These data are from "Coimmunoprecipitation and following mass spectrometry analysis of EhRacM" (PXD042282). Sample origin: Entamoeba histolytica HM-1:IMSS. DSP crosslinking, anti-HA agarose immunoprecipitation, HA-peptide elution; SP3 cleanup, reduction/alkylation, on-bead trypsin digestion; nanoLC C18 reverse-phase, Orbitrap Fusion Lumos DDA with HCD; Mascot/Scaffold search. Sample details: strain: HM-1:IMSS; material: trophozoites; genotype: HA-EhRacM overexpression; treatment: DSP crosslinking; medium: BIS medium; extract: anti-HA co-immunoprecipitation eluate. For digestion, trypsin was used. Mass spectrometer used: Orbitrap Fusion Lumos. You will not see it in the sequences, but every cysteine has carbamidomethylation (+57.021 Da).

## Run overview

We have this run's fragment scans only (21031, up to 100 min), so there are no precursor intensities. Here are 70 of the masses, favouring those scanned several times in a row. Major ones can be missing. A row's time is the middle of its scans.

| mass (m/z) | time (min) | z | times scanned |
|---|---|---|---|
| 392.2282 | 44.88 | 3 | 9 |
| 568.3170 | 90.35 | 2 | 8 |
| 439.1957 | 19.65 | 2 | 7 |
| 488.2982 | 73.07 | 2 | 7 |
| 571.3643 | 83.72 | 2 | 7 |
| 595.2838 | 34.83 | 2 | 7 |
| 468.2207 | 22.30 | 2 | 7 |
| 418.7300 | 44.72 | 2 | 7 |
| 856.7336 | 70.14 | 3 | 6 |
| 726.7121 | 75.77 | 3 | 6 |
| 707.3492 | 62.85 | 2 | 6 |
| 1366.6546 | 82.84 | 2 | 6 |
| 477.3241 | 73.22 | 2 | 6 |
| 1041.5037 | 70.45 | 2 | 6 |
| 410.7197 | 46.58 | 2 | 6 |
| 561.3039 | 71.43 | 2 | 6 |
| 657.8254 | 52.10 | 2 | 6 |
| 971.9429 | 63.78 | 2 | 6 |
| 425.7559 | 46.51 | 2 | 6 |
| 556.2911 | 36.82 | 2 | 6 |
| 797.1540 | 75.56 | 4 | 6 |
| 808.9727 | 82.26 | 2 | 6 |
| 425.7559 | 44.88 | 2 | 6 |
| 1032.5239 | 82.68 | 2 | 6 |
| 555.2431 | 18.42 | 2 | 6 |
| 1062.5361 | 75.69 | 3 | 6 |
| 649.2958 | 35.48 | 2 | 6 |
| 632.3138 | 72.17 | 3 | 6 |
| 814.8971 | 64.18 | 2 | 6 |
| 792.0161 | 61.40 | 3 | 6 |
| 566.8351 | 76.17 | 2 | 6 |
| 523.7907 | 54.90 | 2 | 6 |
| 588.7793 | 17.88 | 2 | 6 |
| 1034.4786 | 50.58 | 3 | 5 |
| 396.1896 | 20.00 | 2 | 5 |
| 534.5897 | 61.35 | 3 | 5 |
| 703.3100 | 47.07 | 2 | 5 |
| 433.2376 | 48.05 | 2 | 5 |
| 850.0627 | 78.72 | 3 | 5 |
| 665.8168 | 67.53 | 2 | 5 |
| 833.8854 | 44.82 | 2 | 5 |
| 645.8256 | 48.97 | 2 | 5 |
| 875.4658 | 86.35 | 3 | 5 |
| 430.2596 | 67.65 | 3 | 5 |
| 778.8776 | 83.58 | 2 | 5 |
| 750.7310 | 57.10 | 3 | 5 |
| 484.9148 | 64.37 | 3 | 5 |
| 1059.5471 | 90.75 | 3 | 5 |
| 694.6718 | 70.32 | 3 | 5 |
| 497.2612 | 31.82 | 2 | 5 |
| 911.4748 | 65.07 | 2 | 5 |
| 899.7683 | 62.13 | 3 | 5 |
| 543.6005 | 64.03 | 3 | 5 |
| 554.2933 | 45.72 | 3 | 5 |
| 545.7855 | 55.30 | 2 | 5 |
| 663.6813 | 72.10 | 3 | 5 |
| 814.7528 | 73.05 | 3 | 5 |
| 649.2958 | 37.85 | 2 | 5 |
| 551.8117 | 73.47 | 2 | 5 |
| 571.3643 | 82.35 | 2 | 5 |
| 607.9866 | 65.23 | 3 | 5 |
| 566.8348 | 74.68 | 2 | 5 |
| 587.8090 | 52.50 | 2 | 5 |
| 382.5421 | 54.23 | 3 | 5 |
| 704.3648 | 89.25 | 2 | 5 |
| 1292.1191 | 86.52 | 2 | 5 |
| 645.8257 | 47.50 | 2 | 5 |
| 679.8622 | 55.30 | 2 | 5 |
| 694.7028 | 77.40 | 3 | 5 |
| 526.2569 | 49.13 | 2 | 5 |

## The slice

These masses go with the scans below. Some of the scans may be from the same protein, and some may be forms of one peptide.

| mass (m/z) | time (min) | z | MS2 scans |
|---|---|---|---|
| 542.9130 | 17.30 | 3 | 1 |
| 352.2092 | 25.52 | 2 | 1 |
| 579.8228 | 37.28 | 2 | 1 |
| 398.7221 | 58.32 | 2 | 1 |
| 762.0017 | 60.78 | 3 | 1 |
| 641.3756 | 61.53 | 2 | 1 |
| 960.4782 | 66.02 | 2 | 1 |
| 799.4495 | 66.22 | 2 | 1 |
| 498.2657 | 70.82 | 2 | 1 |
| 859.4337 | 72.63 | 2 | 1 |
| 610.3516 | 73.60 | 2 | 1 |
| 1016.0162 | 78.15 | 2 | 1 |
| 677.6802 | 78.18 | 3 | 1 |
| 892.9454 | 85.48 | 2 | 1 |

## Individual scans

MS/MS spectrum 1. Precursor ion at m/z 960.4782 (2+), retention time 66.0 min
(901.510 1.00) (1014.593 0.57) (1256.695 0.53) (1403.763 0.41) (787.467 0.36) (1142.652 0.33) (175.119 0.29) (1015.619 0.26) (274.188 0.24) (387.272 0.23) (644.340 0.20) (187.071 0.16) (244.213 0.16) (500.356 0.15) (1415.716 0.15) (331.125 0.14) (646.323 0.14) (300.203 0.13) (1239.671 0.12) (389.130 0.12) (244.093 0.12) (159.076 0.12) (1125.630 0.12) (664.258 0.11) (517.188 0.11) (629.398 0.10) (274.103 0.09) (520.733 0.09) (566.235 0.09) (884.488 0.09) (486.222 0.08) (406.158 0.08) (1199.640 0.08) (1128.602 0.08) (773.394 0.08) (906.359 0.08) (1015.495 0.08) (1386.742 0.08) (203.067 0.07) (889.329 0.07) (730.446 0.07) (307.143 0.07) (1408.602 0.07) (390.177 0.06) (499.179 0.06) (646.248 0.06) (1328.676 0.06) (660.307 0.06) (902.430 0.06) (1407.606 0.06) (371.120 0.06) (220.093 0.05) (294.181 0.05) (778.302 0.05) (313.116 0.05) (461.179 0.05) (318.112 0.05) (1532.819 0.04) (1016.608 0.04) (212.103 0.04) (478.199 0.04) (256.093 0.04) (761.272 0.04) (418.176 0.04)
Proposed peptides:
1. DASDQFNQINGTEIIVR: very strong
Source protein: Serine/threonine-protein phosphatase (EHI_011950, C4LTI9)
Fragment matches: a2 = 159.08, y1 = 175.12, b2 = 187.07, internal SD = 203.07, internal DQ = 244.09, b3-H2O = 256.09, b3 = 274.10, y2 = 274.19, internal SDQ-H2O = 313.12, internal SDQ = 331.13, b4-H2O = 371.12, y3 = 387.27, b4 = 389.13, internal QFN = 390.18, b5-H2O = 499.18, y4 = 500.36, b5 = 517.19, y5 = 629.40, b6-H2O = 646.25, b6 = 664.26, y6 = 730.45, b7-NH3 = 761.27, b7 = 778.30, y7 = 787.47, y8-NH3 = 884.49, b8-NH3 = 889.33, y8 = 901.51, b8 = 906.36, y9 = 1014.59, y10-NH3 = 1125.63, y10 = 1142.65, y11-NH3 = 1239.67, y11 = 1256.70, y12-NH3 = 1386.74, y12 = 1403.76

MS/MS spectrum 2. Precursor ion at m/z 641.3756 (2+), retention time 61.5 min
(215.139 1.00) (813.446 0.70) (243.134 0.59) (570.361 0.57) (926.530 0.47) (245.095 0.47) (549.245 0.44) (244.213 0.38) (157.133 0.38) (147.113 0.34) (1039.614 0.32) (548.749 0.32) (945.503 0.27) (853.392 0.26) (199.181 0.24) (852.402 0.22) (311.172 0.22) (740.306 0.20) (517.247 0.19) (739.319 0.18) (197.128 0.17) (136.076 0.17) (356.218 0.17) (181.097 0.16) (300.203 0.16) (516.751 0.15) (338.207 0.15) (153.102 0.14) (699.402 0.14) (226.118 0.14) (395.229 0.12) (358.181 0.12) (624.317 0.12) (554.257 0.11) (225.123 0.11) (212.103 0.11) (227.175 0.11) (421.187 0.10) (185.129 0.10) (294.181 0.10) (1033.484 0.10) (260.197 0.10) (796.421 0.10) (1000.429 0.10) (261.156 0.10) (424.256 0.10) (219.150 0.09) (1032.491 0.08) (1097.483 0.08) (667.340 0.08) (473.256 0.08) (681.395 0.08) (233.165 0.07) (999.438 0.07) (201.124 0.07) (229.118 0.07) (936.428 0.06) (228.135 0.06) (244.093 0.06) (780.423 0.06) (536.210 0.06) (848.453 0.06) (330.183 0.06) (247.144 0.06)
Proposed peptides:
1. EILLNEPNVIK: very strong
Source protein: Serine/threonine-protein phosphatase (EHI_011950, C4LTI9)
Fragment matches: y1 = 147.11, a2 = 215.14, b2-H2O = 225.12, b2 = 243.13, y2 = 260.20, internal PNV = 311.17, b3-H2O = 338.21, b3 = 356.22, internal PNVI = 424.26, y5 = 570.36, y6-H2O = 681.40, y6 = 699.40, y7-NH3 = 796.42, y7 = 813.45, y8 = 926.53, y9 = 1039.61
Probable second peptide in the scan: ALPM[+15.9949]LGFNCNK, 2+, precursor 640.81. Ions: b2 = 185.13, y2 = 261.16, y3 = 421.19, y6 = 739.32, y7 = 852.40, y8 = 999.44

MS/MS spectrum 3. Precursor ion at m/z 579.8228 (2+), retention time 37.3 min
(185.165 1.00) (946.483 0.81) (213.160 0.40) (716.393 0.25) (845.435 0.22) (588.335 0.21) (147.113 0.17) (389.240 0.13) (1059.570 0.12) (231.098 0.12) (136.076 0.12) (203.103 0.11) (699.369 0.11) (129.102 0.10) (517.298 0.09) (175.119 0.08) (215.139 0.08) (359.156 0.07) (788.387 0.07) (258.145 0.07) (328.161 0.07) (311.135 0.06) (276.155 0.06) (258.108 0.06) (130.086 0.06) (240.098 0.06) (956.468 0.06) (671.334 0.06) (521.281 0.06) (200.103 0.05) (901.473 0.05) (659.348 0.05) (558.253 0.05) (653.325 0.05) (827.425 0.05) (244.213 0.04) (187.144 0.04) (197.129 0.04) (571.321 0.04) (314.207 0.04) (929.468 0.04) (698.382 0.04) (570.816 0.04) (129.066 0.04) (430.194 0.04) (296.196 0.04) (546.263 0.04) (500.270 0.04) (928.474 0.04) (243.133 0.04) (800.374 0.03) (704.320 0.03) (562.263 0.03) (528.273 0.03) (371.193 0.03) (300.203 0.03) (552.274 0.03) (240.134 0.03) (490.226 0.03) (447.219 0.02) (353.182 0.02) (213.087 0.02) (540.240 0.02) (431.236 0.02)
Proposed peptides:
1. VLTEQAQLEK: very strong
Source protein: AP complex subunit sigma (EHI_103550, A0A8U0WPQ7)
Fragment matches: y1-H2O = 129.10, y1-NH3 = 130.09, y1 = 147.11, a2 = 185.17, internal LT-CO = 187.14, internal LT-H2O = 197.13, internal QA = 200.10, internal TE-CO = 203.10, internal TE-H2O = 213.09, b2 = 213.16, internal LT = 215.14, internal TE = 231.10, internal EQ-H2O = 240.10, internal LE = 243.13, internal EQ = 258.11, y2-H2O = 258.15, y2 = 276.16, b3-H2O = 296.20, b3 = 314.21, internal QAQ = 328.16, internal QLE-H2O = 353.18, internal TEQ = 359.16, internal QLE = 371.19, y3 = 389.24, internal TEQA = 430.19, y4-NH3 = 500.27, y4 = 517.30, y9-H2O++ = 521.28, precursor-H2O++ = 570.82, precursor-H2O++ isotope = 571.32, y5 = 588.34, y6-H2O = 698.38, y6-NH3 = 699.37, y6 = 716.39, y7-H2O = 827.43, y7 = 845.44, y8-H2O = 928.47, y8 = 946.48, y9 = 1059.57

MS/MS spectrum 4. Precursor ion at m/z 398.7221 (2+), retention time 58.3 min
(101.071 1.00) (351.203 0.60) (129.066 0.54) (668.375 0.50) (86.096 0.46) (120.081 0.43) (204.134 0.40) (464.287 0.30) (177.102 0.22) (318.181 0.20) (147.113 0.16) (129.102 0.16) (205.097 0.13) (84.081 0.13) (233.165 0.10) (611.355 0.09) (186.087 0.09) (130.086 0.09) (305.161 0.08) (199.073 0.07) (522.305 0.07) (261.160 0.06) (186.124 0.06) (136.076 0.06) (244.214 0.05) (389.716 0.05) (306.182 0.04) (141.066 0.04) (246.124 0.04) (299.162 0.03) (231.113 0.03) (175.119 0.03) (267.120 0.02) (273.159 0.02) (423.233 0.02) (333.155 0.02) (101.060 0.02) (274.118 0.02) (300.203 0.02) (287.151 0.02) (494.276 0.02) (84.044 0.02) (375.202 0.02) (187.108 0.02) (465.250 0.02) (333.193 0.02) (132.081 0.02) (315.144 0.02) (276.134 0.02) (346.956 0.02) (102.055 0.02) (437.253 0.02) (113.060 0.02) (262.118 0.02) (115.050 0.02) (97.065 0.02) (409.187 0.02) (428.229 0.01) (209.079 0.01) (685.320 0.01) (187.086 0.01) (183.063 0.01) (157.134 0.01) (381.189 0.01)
Proposed peptides:
1. GAGFIFGK: very strong
Source protein: Serine/threonine-protein phosphatase (EHI_011950, C4LTI9)
Fragment matches: immonium K-NH3 = 84.08, immonium L/I = 86.10, a2 = 101.07, immonium F = 120.08, b2 = 129.07, y1-H2O = 129.10, y1-NH3 = 130.09, y1 = 147.11, internal GF-CO = 177.10, b3 = 186.09, y2-H2O = 186.12, y2-NH3 = 187.11, y2 = 204.13, internal GF = 205.10, internal FI-CO = 233.17, internal FI = 261.16, internal AGF = 276.13, a4 = 305.16, y5++ = 306.18, b4-H2O = 315.14, internal GFI = 318.18, b4 = 333.16, y3-H2O = 333.19, y3 = 351.20, precursor-H2O++ = 389.72, b5-H2O = 428.23, y4 = 464.29, internal GFIF = 465.25, y5 = 611.36, y6 = 668.38

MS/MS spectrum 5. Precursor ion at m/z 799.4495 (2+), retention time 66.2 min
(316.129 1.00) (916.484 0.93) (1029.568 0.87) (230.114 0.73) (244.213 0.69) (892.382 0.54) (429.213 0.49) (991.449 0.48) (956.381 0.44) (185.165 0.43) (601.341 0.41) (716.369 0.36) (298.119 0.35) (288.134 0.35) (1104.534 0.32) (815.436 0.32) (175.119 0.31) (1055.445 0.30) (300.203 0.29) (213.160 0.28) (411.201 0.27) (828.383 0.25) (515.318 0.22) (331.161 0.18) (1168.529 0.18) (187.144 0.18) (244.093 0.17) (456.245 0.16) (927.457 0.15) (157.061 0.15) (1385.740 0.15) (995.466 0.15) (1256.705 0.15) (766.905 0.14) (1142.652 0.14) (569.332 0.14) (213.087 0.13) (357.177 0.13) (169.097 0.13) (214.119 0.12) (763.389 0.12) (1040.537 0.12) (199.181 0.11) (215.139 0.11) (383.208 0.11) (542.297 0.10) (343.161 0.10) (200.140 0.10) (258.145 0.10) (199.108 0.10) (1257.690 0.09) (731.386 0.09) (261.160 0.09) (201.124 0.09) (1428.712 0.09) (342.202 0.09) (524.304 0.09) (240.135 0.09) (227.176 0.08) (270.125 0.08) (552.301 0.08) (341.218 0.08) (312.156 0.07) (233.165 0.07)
Proposed peptides:
1. LVENLLTVDGAQAVR: very strong
Source protein: Pore-forming peptide amoebapore B (EHI_194540, Q24824)
Fragment matches: y1 = 175.12, a2 = 185.17, b2 = 213.16, internal DGA = 244.09, internal NLL = 341.22, b3 = 342.20, internal VEN = 343.16, internal ENL = 357.18, b4 = 456.25, b5-NH3 = 552.30, b5 = 569.33, y6 = 601.34, y7 = 716.37, y8 = 815.44, y9 = 916.48, y10 = 1029.57, y11 = 1142.65, y12 = 1256.71, y13 = 1385.74

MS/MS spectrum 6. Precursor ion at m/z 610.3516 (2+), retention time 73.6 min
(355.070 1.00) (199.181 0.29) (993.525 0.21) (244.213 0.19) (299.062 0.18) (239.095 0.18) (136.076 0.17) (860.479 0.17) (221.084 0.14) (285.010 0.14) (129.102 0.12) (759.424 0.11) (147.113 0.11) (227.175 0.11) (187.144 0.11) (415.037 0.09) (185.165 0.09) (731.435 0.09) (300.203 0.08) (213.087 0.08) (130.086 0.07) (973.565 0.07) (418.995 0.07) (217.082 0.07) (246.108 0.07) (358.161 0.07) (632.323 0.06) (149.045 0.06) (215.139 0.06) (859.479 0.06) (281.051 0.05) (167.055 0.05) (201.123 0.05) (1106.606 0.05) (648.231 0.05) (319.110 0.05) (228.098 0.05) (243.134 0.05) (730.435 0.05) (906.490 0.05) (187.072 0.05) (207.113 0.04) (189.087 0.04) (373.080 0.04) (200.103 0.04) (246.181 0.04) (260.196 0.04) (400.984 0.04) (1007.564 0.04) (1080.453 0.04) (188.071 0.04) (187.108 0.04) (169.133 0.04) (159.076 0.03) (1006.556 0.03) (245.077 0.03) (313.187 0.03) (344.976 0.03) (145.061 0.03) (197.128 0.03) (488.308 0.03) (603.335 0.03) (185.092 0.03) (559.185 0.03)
Proposed peptides:
1. ILSFGVDELVK: very strong
Source protein: Pore-forming peptide amoebapore B (EHI_194540, Q24824)
Fragment matches: y1-H2O = 129.10, y1-NH3 = 130.09, y1 = 147.11, a2 = 199.18, b2 = 227.18, y2 = 246.18, y4 = 488.31, y5 = 603.34, y7 = 759.42, y8 = 906.49, y9 = 993.53, y10 = 1106.61

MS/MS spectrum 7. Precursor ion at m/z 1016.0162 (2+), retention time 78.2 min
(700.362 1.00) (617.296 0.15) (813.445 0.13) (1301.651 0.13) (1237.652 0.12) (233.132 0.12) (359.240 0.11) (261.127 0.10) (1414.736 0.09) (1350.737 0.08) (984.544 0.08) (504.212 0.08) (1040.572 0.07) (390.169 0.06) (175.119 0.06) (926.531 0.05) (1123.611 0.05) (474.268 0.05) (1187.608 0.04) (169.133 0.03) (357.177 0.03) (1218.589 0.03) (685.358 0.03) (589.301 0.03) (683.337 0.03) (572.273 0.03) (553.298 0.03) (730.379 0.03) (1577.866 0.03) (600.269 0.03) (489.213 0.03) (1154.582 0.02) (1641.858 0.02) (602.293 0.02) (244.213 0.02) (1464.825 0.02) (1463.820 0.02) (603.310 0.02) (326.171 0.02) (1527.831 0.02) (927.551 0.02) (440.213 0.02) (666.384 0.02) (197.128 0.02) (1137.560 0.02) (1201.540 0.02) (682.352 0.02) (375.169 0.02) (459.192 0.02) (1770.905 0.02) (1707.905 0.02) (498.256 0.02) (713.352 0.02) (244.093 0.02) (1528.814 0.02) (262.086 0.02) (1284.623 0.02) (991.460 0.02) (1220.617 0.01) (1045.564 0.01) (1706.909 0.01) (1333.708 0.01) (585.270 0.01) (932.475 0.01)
Proposed peptides:
1. M[+15.9949]IENLLNM[+15.9949]NLIPEDALR: very strong
Source protein: Serine/threonine-protein phosphatase (EHI_011950, C4LTI9)
Fragment matches: y1 = 175.12, b2-CH4SO = 197.13, a2 = 233.13, internal EN = 244.09, b2 = 261.13, internal NM[+15.9949] = 262.09, b3-CH4SO = 326.17, internal IEN = 357.18, y3 = 359.24, internal LNM[+15.9949] = 375.17, b3 = 390.17, b4-CH4SO = 440.21, y4 = 474.27, internal LNM[+15.9949]N = 489.21, b4 = 504.21, b5-CH4SO = 553.30, a5 = 589.30, b5-NH3 = 600.27, y5 = 603.31, b5 = 617.30, b6-CH4SO = 666.38, y6-H2O = 682.35, y6-NH3 = 683.34, y6 = 700.36, b6-NH3 = 713.35, b6 = 730.38, y7 = 813.45, y8 = 926.53, b8 = 991.46, y9 = 1040.57, y10-CH4SO = 1123.61, b10-CH4SO = 1154.58, y10 = 1187.61, b10 = 1218.59, y11-CH4SO = 1237.65, y11-NH3 = 1284.62, y11 = 1301.65, y12-CH4SO = 1350.74, y12 = 1414.74, y13-CH4SO = 1463.82, y13-CH4SO isotope = 1464.83, y13 = 1527.83, y14-CH4SO = 1577.87, y14 = 1641.86, y15-CH4SO = 1706.91, y15-CH4SO isotope = 1707.91, y15 = 1770.91

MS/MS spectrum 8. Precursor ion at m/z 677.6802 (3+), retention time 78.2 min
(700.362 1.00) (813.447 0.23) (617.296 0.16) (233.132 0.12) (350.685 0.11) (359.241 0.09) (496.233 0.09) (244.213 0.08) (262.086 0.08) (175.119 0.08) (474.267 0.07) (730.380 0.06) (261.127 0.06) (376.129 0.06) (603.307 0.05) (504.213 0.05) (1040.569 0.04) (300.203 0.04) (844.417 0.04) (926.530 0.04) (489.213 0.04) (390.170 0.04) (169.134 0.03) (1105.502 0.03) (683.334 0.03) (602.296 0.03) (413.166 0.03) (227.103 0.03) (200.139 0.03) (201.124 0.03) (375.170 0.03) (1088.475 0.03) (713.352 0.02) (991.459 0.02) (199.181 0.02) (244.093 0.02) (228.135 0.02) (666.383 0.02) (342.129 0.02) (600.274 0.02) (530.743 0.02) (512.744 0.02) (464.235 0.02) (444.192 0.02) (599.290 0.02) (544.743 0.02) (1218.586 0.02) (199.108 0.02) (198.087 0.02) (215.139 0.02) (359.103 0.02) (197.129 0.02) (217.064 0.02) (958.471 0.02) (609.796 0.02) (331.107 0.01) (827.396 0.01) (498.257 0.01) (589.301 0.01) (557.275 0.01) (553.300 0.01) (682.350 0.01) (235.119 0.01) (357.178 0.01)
Same neutral mass as scan 7, in a different charge state and at about the same time. Recurring here: that scan's y1, y3, y4, y5, y6, y7, y8 and y9.
Proposed peptides:
1. M[+15.9949]IENLLNM[+15.9949]NLIPEDALR: very strong
Source protein: Serine/threonine-protein phosphatase (EHI_011950, C4LTI9)
Fragment matches: y1 = 175.12, b2-CH4SO = 197.13, internal PE-CO = 199.11, internal NL-CO = 200.14, internal PE = 227.10, internal NL = 228.14, a2 = 233.13, internal EN = 244.09, b2 = 261.13, internal NM[+15.9949] = 262.09, internal PED = 342.13, y6++ = 350.69, internal IEN = 357.18, y3 = 359.24, internal LNM[+15.9949] = 375.17, internal NM[+15.9949]N = 376.13, b3 = 390.17, internal PEDA = 413.17, y4 = 474.27, internal LNM[+15.9949]N = 489.21, b4 = 504.21, b5-CH4SO = 553.30, a5 = 589.30, b5-H2O = 599.29, b5-NH3 = 600.27, y5 = 603.31, b5 = 617.30, b6-CH4SO = 666.38, y6-H2O = 682.35, y6-NH3 = 683.33, y6 = 700.36, b6-NH3 = 713.35, b6 = 730.38, y7 = 813.45, b7-NH3 = 827.40, b7 = 844.42, y8 = 926.53, b8 = 991.46, y9 = 1040.57, b9-NH3 = 1088.48, b9 = 1105.50, b10 = 1218.59

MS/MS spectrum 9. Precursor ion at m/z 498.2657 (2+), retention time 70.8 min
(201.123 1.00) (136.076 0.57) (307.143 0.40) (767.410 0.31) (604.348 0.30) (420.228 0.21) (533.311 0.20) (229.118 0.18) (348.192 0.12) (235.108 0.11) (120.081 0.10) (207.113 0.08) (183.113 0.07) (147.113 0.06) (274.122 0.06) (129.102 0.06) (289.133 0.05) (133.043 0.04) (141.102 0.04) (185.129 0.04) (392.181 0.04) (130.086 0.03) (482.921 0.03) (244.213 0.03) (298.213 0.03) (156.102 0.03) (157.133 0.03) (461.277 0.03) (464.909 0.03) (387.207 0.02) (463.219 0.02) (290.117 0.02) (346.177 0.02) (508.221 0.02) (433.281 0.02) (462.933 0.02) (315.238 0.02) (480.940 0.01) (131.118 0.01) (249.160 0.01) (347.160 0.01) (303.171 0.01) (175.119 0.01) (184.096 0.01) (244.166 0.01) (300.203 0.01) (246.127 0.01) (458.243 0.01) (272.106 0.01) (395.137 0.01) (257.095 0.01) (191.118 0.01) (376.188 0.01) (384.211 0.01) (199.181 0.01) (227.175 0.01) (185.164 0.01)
Proposed peptides:
1. DLYALLCK: very strong
Source protein: AP complex subunit sigma (EHI_103550, A0A8U0WPQ7)
Fragment matches: y1-H2O = 129.10, y1-NH3 = 130.09, immonium C(cam) = 133.04, immonium Y = 136.08, y1 = 147.11, internal AL-CO = 157.13, internal AL = 185.13, internal LL-CO = 199.18, a2 = 201.12, internal YA-CO = 207.11, internal LL = 227.18, b2 = 229.12, internal YA = 235.11, internal LC-CO = 246.13, internal LC = 274.12, y2-H2O = 289.13, y2-NH3 = 290.12, internal ALL = 298.21, y2 = 307.14, internal LYA = 348.19, y6++ = 384.21, internal LLC = 387.21, b3 = 392.18, y3 = 420.23, internal ALLC = 458.24, internal LYAL = 461.28, b4 = 463.22, y4 = 533.31, y5 = 604.35, y6 = 767.41

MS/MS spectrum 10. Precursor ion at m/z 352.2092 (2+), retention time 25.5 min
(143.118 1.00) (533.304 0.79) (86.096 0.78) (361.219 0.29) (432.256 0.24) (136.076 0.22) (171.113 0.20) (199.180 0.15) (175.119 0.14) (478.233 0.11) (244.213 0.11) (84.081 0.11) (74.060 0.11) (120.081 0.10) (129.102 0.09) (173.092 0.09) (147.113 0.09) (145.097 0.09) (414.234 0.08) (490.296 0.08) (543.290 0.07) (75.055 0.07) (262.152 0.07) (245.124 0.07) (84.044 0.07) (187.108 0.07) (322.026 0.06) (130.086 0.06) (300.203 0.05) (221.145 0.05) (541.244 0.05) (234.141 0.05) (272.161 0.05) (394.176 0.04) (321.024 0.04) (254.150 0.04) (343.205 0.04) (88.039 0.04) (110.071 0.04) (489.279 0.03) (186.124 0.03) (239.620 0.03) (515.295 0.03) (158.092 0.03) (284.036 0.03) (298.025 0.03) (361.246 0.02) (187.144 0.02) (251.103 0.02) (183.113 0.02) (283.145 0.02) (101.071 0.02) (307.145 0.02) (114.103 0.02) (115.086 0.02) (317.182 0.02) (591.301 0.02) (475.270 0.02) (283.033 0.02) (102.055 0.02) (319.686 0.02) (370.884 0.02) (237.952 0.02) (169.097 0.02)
Proposed peptides:
1. GITAVSR: very strong
Source protein: AP complex subunit sigma (EHI_103550, A0A8U0WPQ7)
Fragment matches: immonium T = 74.06, immonium L/I = 86.10, a2 = 143.12, internal TA-CO = 145.10, y1-NH3 = 158.09, internal VS-H2O = 169.10, b2 = 171.11, internal TA = 173.09, y1 = 175.12, internal VS = 187.11, y2-NH3 = 245.12, b3-H2O = 254.15, y2 = 262.15, b3 = 272.16, precursor-H2O++ = 343.21, y3 = 361.22, y4 = 432.26, y5-H2O = 515.30, y5 = 533.30

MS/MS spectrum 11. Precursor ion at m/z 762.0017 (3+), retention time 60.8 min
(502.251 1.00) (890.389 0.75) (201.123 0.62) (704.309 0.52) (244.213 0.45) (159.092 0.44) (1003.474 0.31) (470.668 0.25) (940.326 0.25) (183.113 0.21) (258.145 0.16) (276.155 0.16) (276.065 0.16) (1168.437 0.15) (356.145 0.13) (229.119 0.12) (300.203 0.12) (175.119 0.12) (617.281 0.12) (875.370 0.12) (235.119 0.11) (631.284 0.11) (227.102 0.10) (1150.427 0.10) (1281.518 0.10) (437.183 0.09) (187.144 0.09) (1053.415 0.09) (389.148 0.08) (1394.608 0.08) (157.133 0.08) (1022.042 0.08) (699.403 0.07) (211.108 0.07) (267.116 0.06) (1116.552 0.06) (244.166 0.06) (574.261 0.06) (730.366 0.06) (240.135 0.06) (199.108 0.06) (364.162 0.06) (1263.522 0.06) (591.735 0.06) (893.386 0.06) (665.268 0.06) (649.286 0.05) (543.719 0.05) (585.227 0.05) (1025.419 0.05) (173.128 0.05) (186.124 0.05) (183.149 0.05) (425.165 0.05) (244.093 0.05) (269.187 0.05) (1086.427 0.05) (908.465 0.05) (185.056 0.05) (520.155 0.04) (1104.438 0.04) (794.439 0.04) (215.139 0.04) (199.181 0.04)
Proposed peptides:
1. EVPHEGPM[+15.9949]CDLLWSDPEEK: very strong
Source protein: Serine/threonine-protein phosphatase (EHI_011950, C4LTI9)
Fragment matches: immonium W = 159.09, internal PE-CO = 199.11, a2 = 201.12, b2-H2O = 211.11, internal PE = 227.10, b2 = 229.12, internal PH = 235.12, y2-H2O = 258.15, internal CD = 276.07, y2 = 276.16, internal PEE = 356.15, internal PHE = 364.16, internal CDL = 389.15, y7-NH3++ = 437.18, y4 = 502.25, internal PM[+15.9949]CD = 520.16, b5-H2O = 574.26, y5 = 617.28, b6-H2O = 631.28, b6 = 649.29, internal PHEGPM[+15.9949] = 665.27, y6 = 704.31, b8-H2O = 875.37, y7 = 890.39, b8 = 893.39, y8 = 1003.47, a9 = 1025.42, b9 = 1053.42, b10-CH4SO = 1104.44, y9 = 1116.55, b10-H2O = 1150.43, b10 = 1168.44, b11-H2O = 1263.52, b11 = 1281.52, b12 = 1394.61

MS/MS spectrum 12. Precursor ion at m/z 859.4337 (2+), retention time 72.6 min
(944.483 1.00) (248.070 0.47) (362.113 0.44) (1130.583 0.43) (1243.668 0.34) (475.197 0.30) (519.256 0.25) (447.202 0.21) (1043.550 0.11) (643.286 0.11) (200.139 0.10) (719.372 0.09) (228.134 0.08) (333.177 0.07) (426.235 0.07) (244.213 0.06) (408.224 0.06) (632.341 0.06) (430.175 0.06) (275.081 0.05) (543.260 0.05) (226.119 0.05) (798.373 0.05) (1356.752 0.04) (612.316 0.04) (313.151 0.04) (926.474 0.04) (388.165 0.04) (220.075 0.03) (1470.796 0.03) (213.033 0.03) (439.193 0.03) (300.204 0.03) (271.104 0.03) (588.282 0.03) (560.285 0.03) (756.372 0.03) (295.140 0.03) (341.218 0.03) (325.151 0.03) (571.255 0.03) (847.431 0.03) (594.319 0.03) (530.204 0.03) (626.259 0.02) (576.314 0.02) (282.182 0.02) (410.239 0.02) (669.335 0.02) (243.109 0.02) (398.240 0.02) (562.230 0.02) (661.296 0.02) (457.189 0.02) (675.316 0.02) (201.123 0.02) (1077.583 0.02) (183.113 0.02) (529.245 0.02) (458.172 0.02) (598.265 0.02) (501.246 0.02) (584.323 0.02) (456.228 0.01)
Proposed peptides:
1. SCNIISVPQSIWGEK: very strong
Source protein: AP complex subunit sigma (EHI_103550, A0A8U0WPQ7)
Fragment matches: internal IS-H2O = 183.11, internal NI-CO = 200.14, internal IS = 201.12, a2 = 220.08, internal PQ = 226.12, internal NI = 228.13, b2 = 248.07, internal CN = 275.08, internal PQS-H2O = 295.14, internal PQS = 313.15, y3 = 333.18, internal NII = 341.22, b3 = 362.11, internal CNI = 388.17, internal PQSI = 426.24, a4 = 447.20, b4-H2O = 457.19, b4-NH3 = 458.17, b4 = 475.20, y4-H2O = 501.25, y4 = 519.26, a5 = 560.29, b5-NH3 = 571.26, b5 = 588.28, internal PQSIW = 612.32, y5 = 632.34, internal PQSIWG = 669.34, b6 = 675.32, y6 = 719.37, b7-H2O = 756.37, y7 = 847.43, y8-H2O = 926.47, y8 = 944.48, y9 = 1043.55, y10 = 1130.58, y11 = 1243.67, y12 = 1356.75, y13 = 1470.80

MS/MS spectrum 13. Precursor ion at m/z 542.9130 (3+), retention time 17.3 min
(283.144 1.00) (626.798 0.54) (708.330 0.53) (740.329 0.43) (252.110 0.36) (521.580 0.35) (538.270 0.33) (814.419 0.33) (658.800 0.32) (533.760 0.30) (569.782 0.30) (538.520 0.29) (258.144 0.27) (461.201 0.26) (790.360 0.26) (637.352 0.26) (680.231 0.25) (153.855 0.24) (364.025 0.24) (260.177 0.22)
Proposed peptides:
1. FYNHM[+15.9949]KEEEQQK: strong
Source protein: AP complex subunit sigma (EHI_103550, A0A8U0WPQ7)
Fragment matches: y2-NH3 = 258.14, a2 = 283.14, precursor-CH4SO+++ = 521.58, y10-CH4SO++ = 626.80, y10++ = 658.80, y11-CH4SO++ = 708.33, y11++ = 740.33, y6 = 790.36

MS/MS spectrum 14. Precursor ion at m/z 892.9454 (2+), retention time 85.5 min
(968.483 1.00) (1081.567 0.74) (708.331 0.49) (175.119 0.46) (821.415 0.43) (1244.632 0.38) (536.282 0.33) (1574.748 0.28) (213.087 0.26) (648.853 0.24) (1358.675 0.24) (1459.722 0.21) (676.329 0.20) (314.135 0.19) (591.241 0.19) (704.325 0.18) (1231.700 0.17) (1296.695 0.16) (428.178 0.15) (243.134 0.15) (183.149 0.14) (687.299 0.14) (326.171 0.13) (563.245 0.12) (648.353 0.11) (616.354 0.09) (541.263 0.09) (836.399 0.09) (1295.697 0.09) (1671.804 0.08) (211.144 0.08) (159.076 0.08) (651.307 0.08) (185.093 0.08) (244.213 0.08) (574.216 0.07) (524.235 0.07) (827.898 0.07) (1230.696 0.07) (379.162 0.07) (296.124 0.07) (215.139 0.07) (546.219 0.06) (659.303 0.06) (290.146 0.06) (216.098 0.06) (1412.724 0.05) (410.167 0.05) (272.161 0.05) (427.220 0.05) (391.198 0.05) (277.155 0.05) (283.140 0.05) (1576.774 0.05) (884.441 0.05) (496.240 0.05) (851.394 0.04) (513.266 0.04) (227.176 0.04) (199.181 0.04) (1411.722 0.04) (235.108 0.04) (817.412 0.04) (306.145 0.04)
Proposed peptides:
1. LPDTNYLFLGDFVDR: very strong
Source protein: Serine/threonine-protein phosphatase (EHI_011950, C4LTI9)
Fragment matches: y1 = 175.12, a2 = 183.15, internal PD-CO = 185.09, b2 = 211.14, internal PD = 213.09, internal TN = 216.10, internal YL = 277.16, y2 = 290.15, internal PDT-H2O = 296.12, internal PDT = 314.14, b3 = 326.17, internal TNY = 379.16, internal NYL = 391.20, b4 = 427.22, internal PDTN = 428.18, a5 = 513.27, b5-NH3 = 524.24, y4 = 536.28, b5 = 541.26, internal PDTNY = 591.24, y5 = 651.31, a6 = 676.33, b6-NH3 = 687.30, b6 = 704.33, y6 = 708.33, b7 = 817.41, y7 = 821.42, y14-NH3++ = 827.90, y14++ = 836.40, precursor-NH3++ = 884.44, y8 = 968.48, y9 = 1081.57, y10 = 1244.63, y11 = 1358.68, y12 = 1459.72, y13 = 1574.75, y14 = 1671.80

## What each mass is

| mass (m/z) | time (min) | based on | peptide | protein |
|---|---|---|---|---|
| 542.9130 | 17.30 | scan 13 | FYNHM[+15.9949]KEEEQQK | AP complex subunit sigma (A0A8U0WPQ7) |
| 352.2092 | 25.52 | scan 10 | GITAVSR | AP complex subunit sigma (A0A8U0WPQ7) |
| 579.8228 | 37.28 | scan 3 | VLTEQAQLEK | AP complex subunit sigma (A0A8U0WPQ7) |
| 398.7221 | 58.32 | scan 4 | GAGFIFGK | Serine/threonine-protein phosphatase (C4LTI9) |
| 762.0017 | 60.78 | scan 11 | EVPHEGPM[+15.9949]CDLLWSDPEEK | Serine/threonine-protein phosphatase (C4LTI9) |
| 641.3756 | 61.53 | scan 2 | EILLNEPNVIK | Serine/threonine-protein phosphatase (C4LTI9) |
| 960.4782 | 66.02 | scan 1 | DASDQFNQINGTEIIVR | Serine/threonine-protein phosphatase (C4LTI9) |
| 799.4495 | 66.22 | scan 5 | LVENLLTVDGAQAVR | EHI_194540 |
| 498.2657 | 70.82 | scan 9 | DLYALLCK | AP complex subunit sigma (A0A8U0WPQ7) |
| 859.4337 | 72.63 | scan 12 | SCNIISVPQSIWGEK | AP complex subunit sigma (A0A8U0WPQ7) |
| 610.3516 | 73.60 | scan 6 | ILSFGVDELVK | EHI_194540 |
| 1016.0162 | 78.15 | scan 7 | M[+15.9949]IENLLNM[+15.9949]NLIPEDALR | Serine/threonine-protein phosphatase (C4LTI9) |
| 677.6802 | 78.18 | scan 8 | M[+15.9949]IENLLNM[+15.9949]NLIPEDALR | Serine/threonine-protein phosphatase (C4LTI9) |
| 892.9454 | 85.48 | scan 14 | LPDTNYLFLGDFVDR | Serine/threonine-protein phosphatase (C4LTI9) |

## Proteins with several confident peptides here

- Scans 1, 2, 4, 7, 8, 11 and 14: 6 peptides of Serine/threonine-protein phosphatase (EHI_011950, C4LTI9). These scans cover residues 12-28, 36-46, 74-88, 187-205 and 214-238 of its 309 residues.
- Scans 3, 9, 10, 12 and 13: 5 peptides of AP complex subunit sigma (EHI_103550, A0A8U0WPQ7). These scans cover residues 19-30, 34-41, 46-67 and 141-150 of its 163 residues.
- Scans 5 and 6: 2 peptides of Pore-forming peptide amoebapore B (EHI_194540, Q24824). These scans cover residues 33-47 and 68-78 of its 96 residues.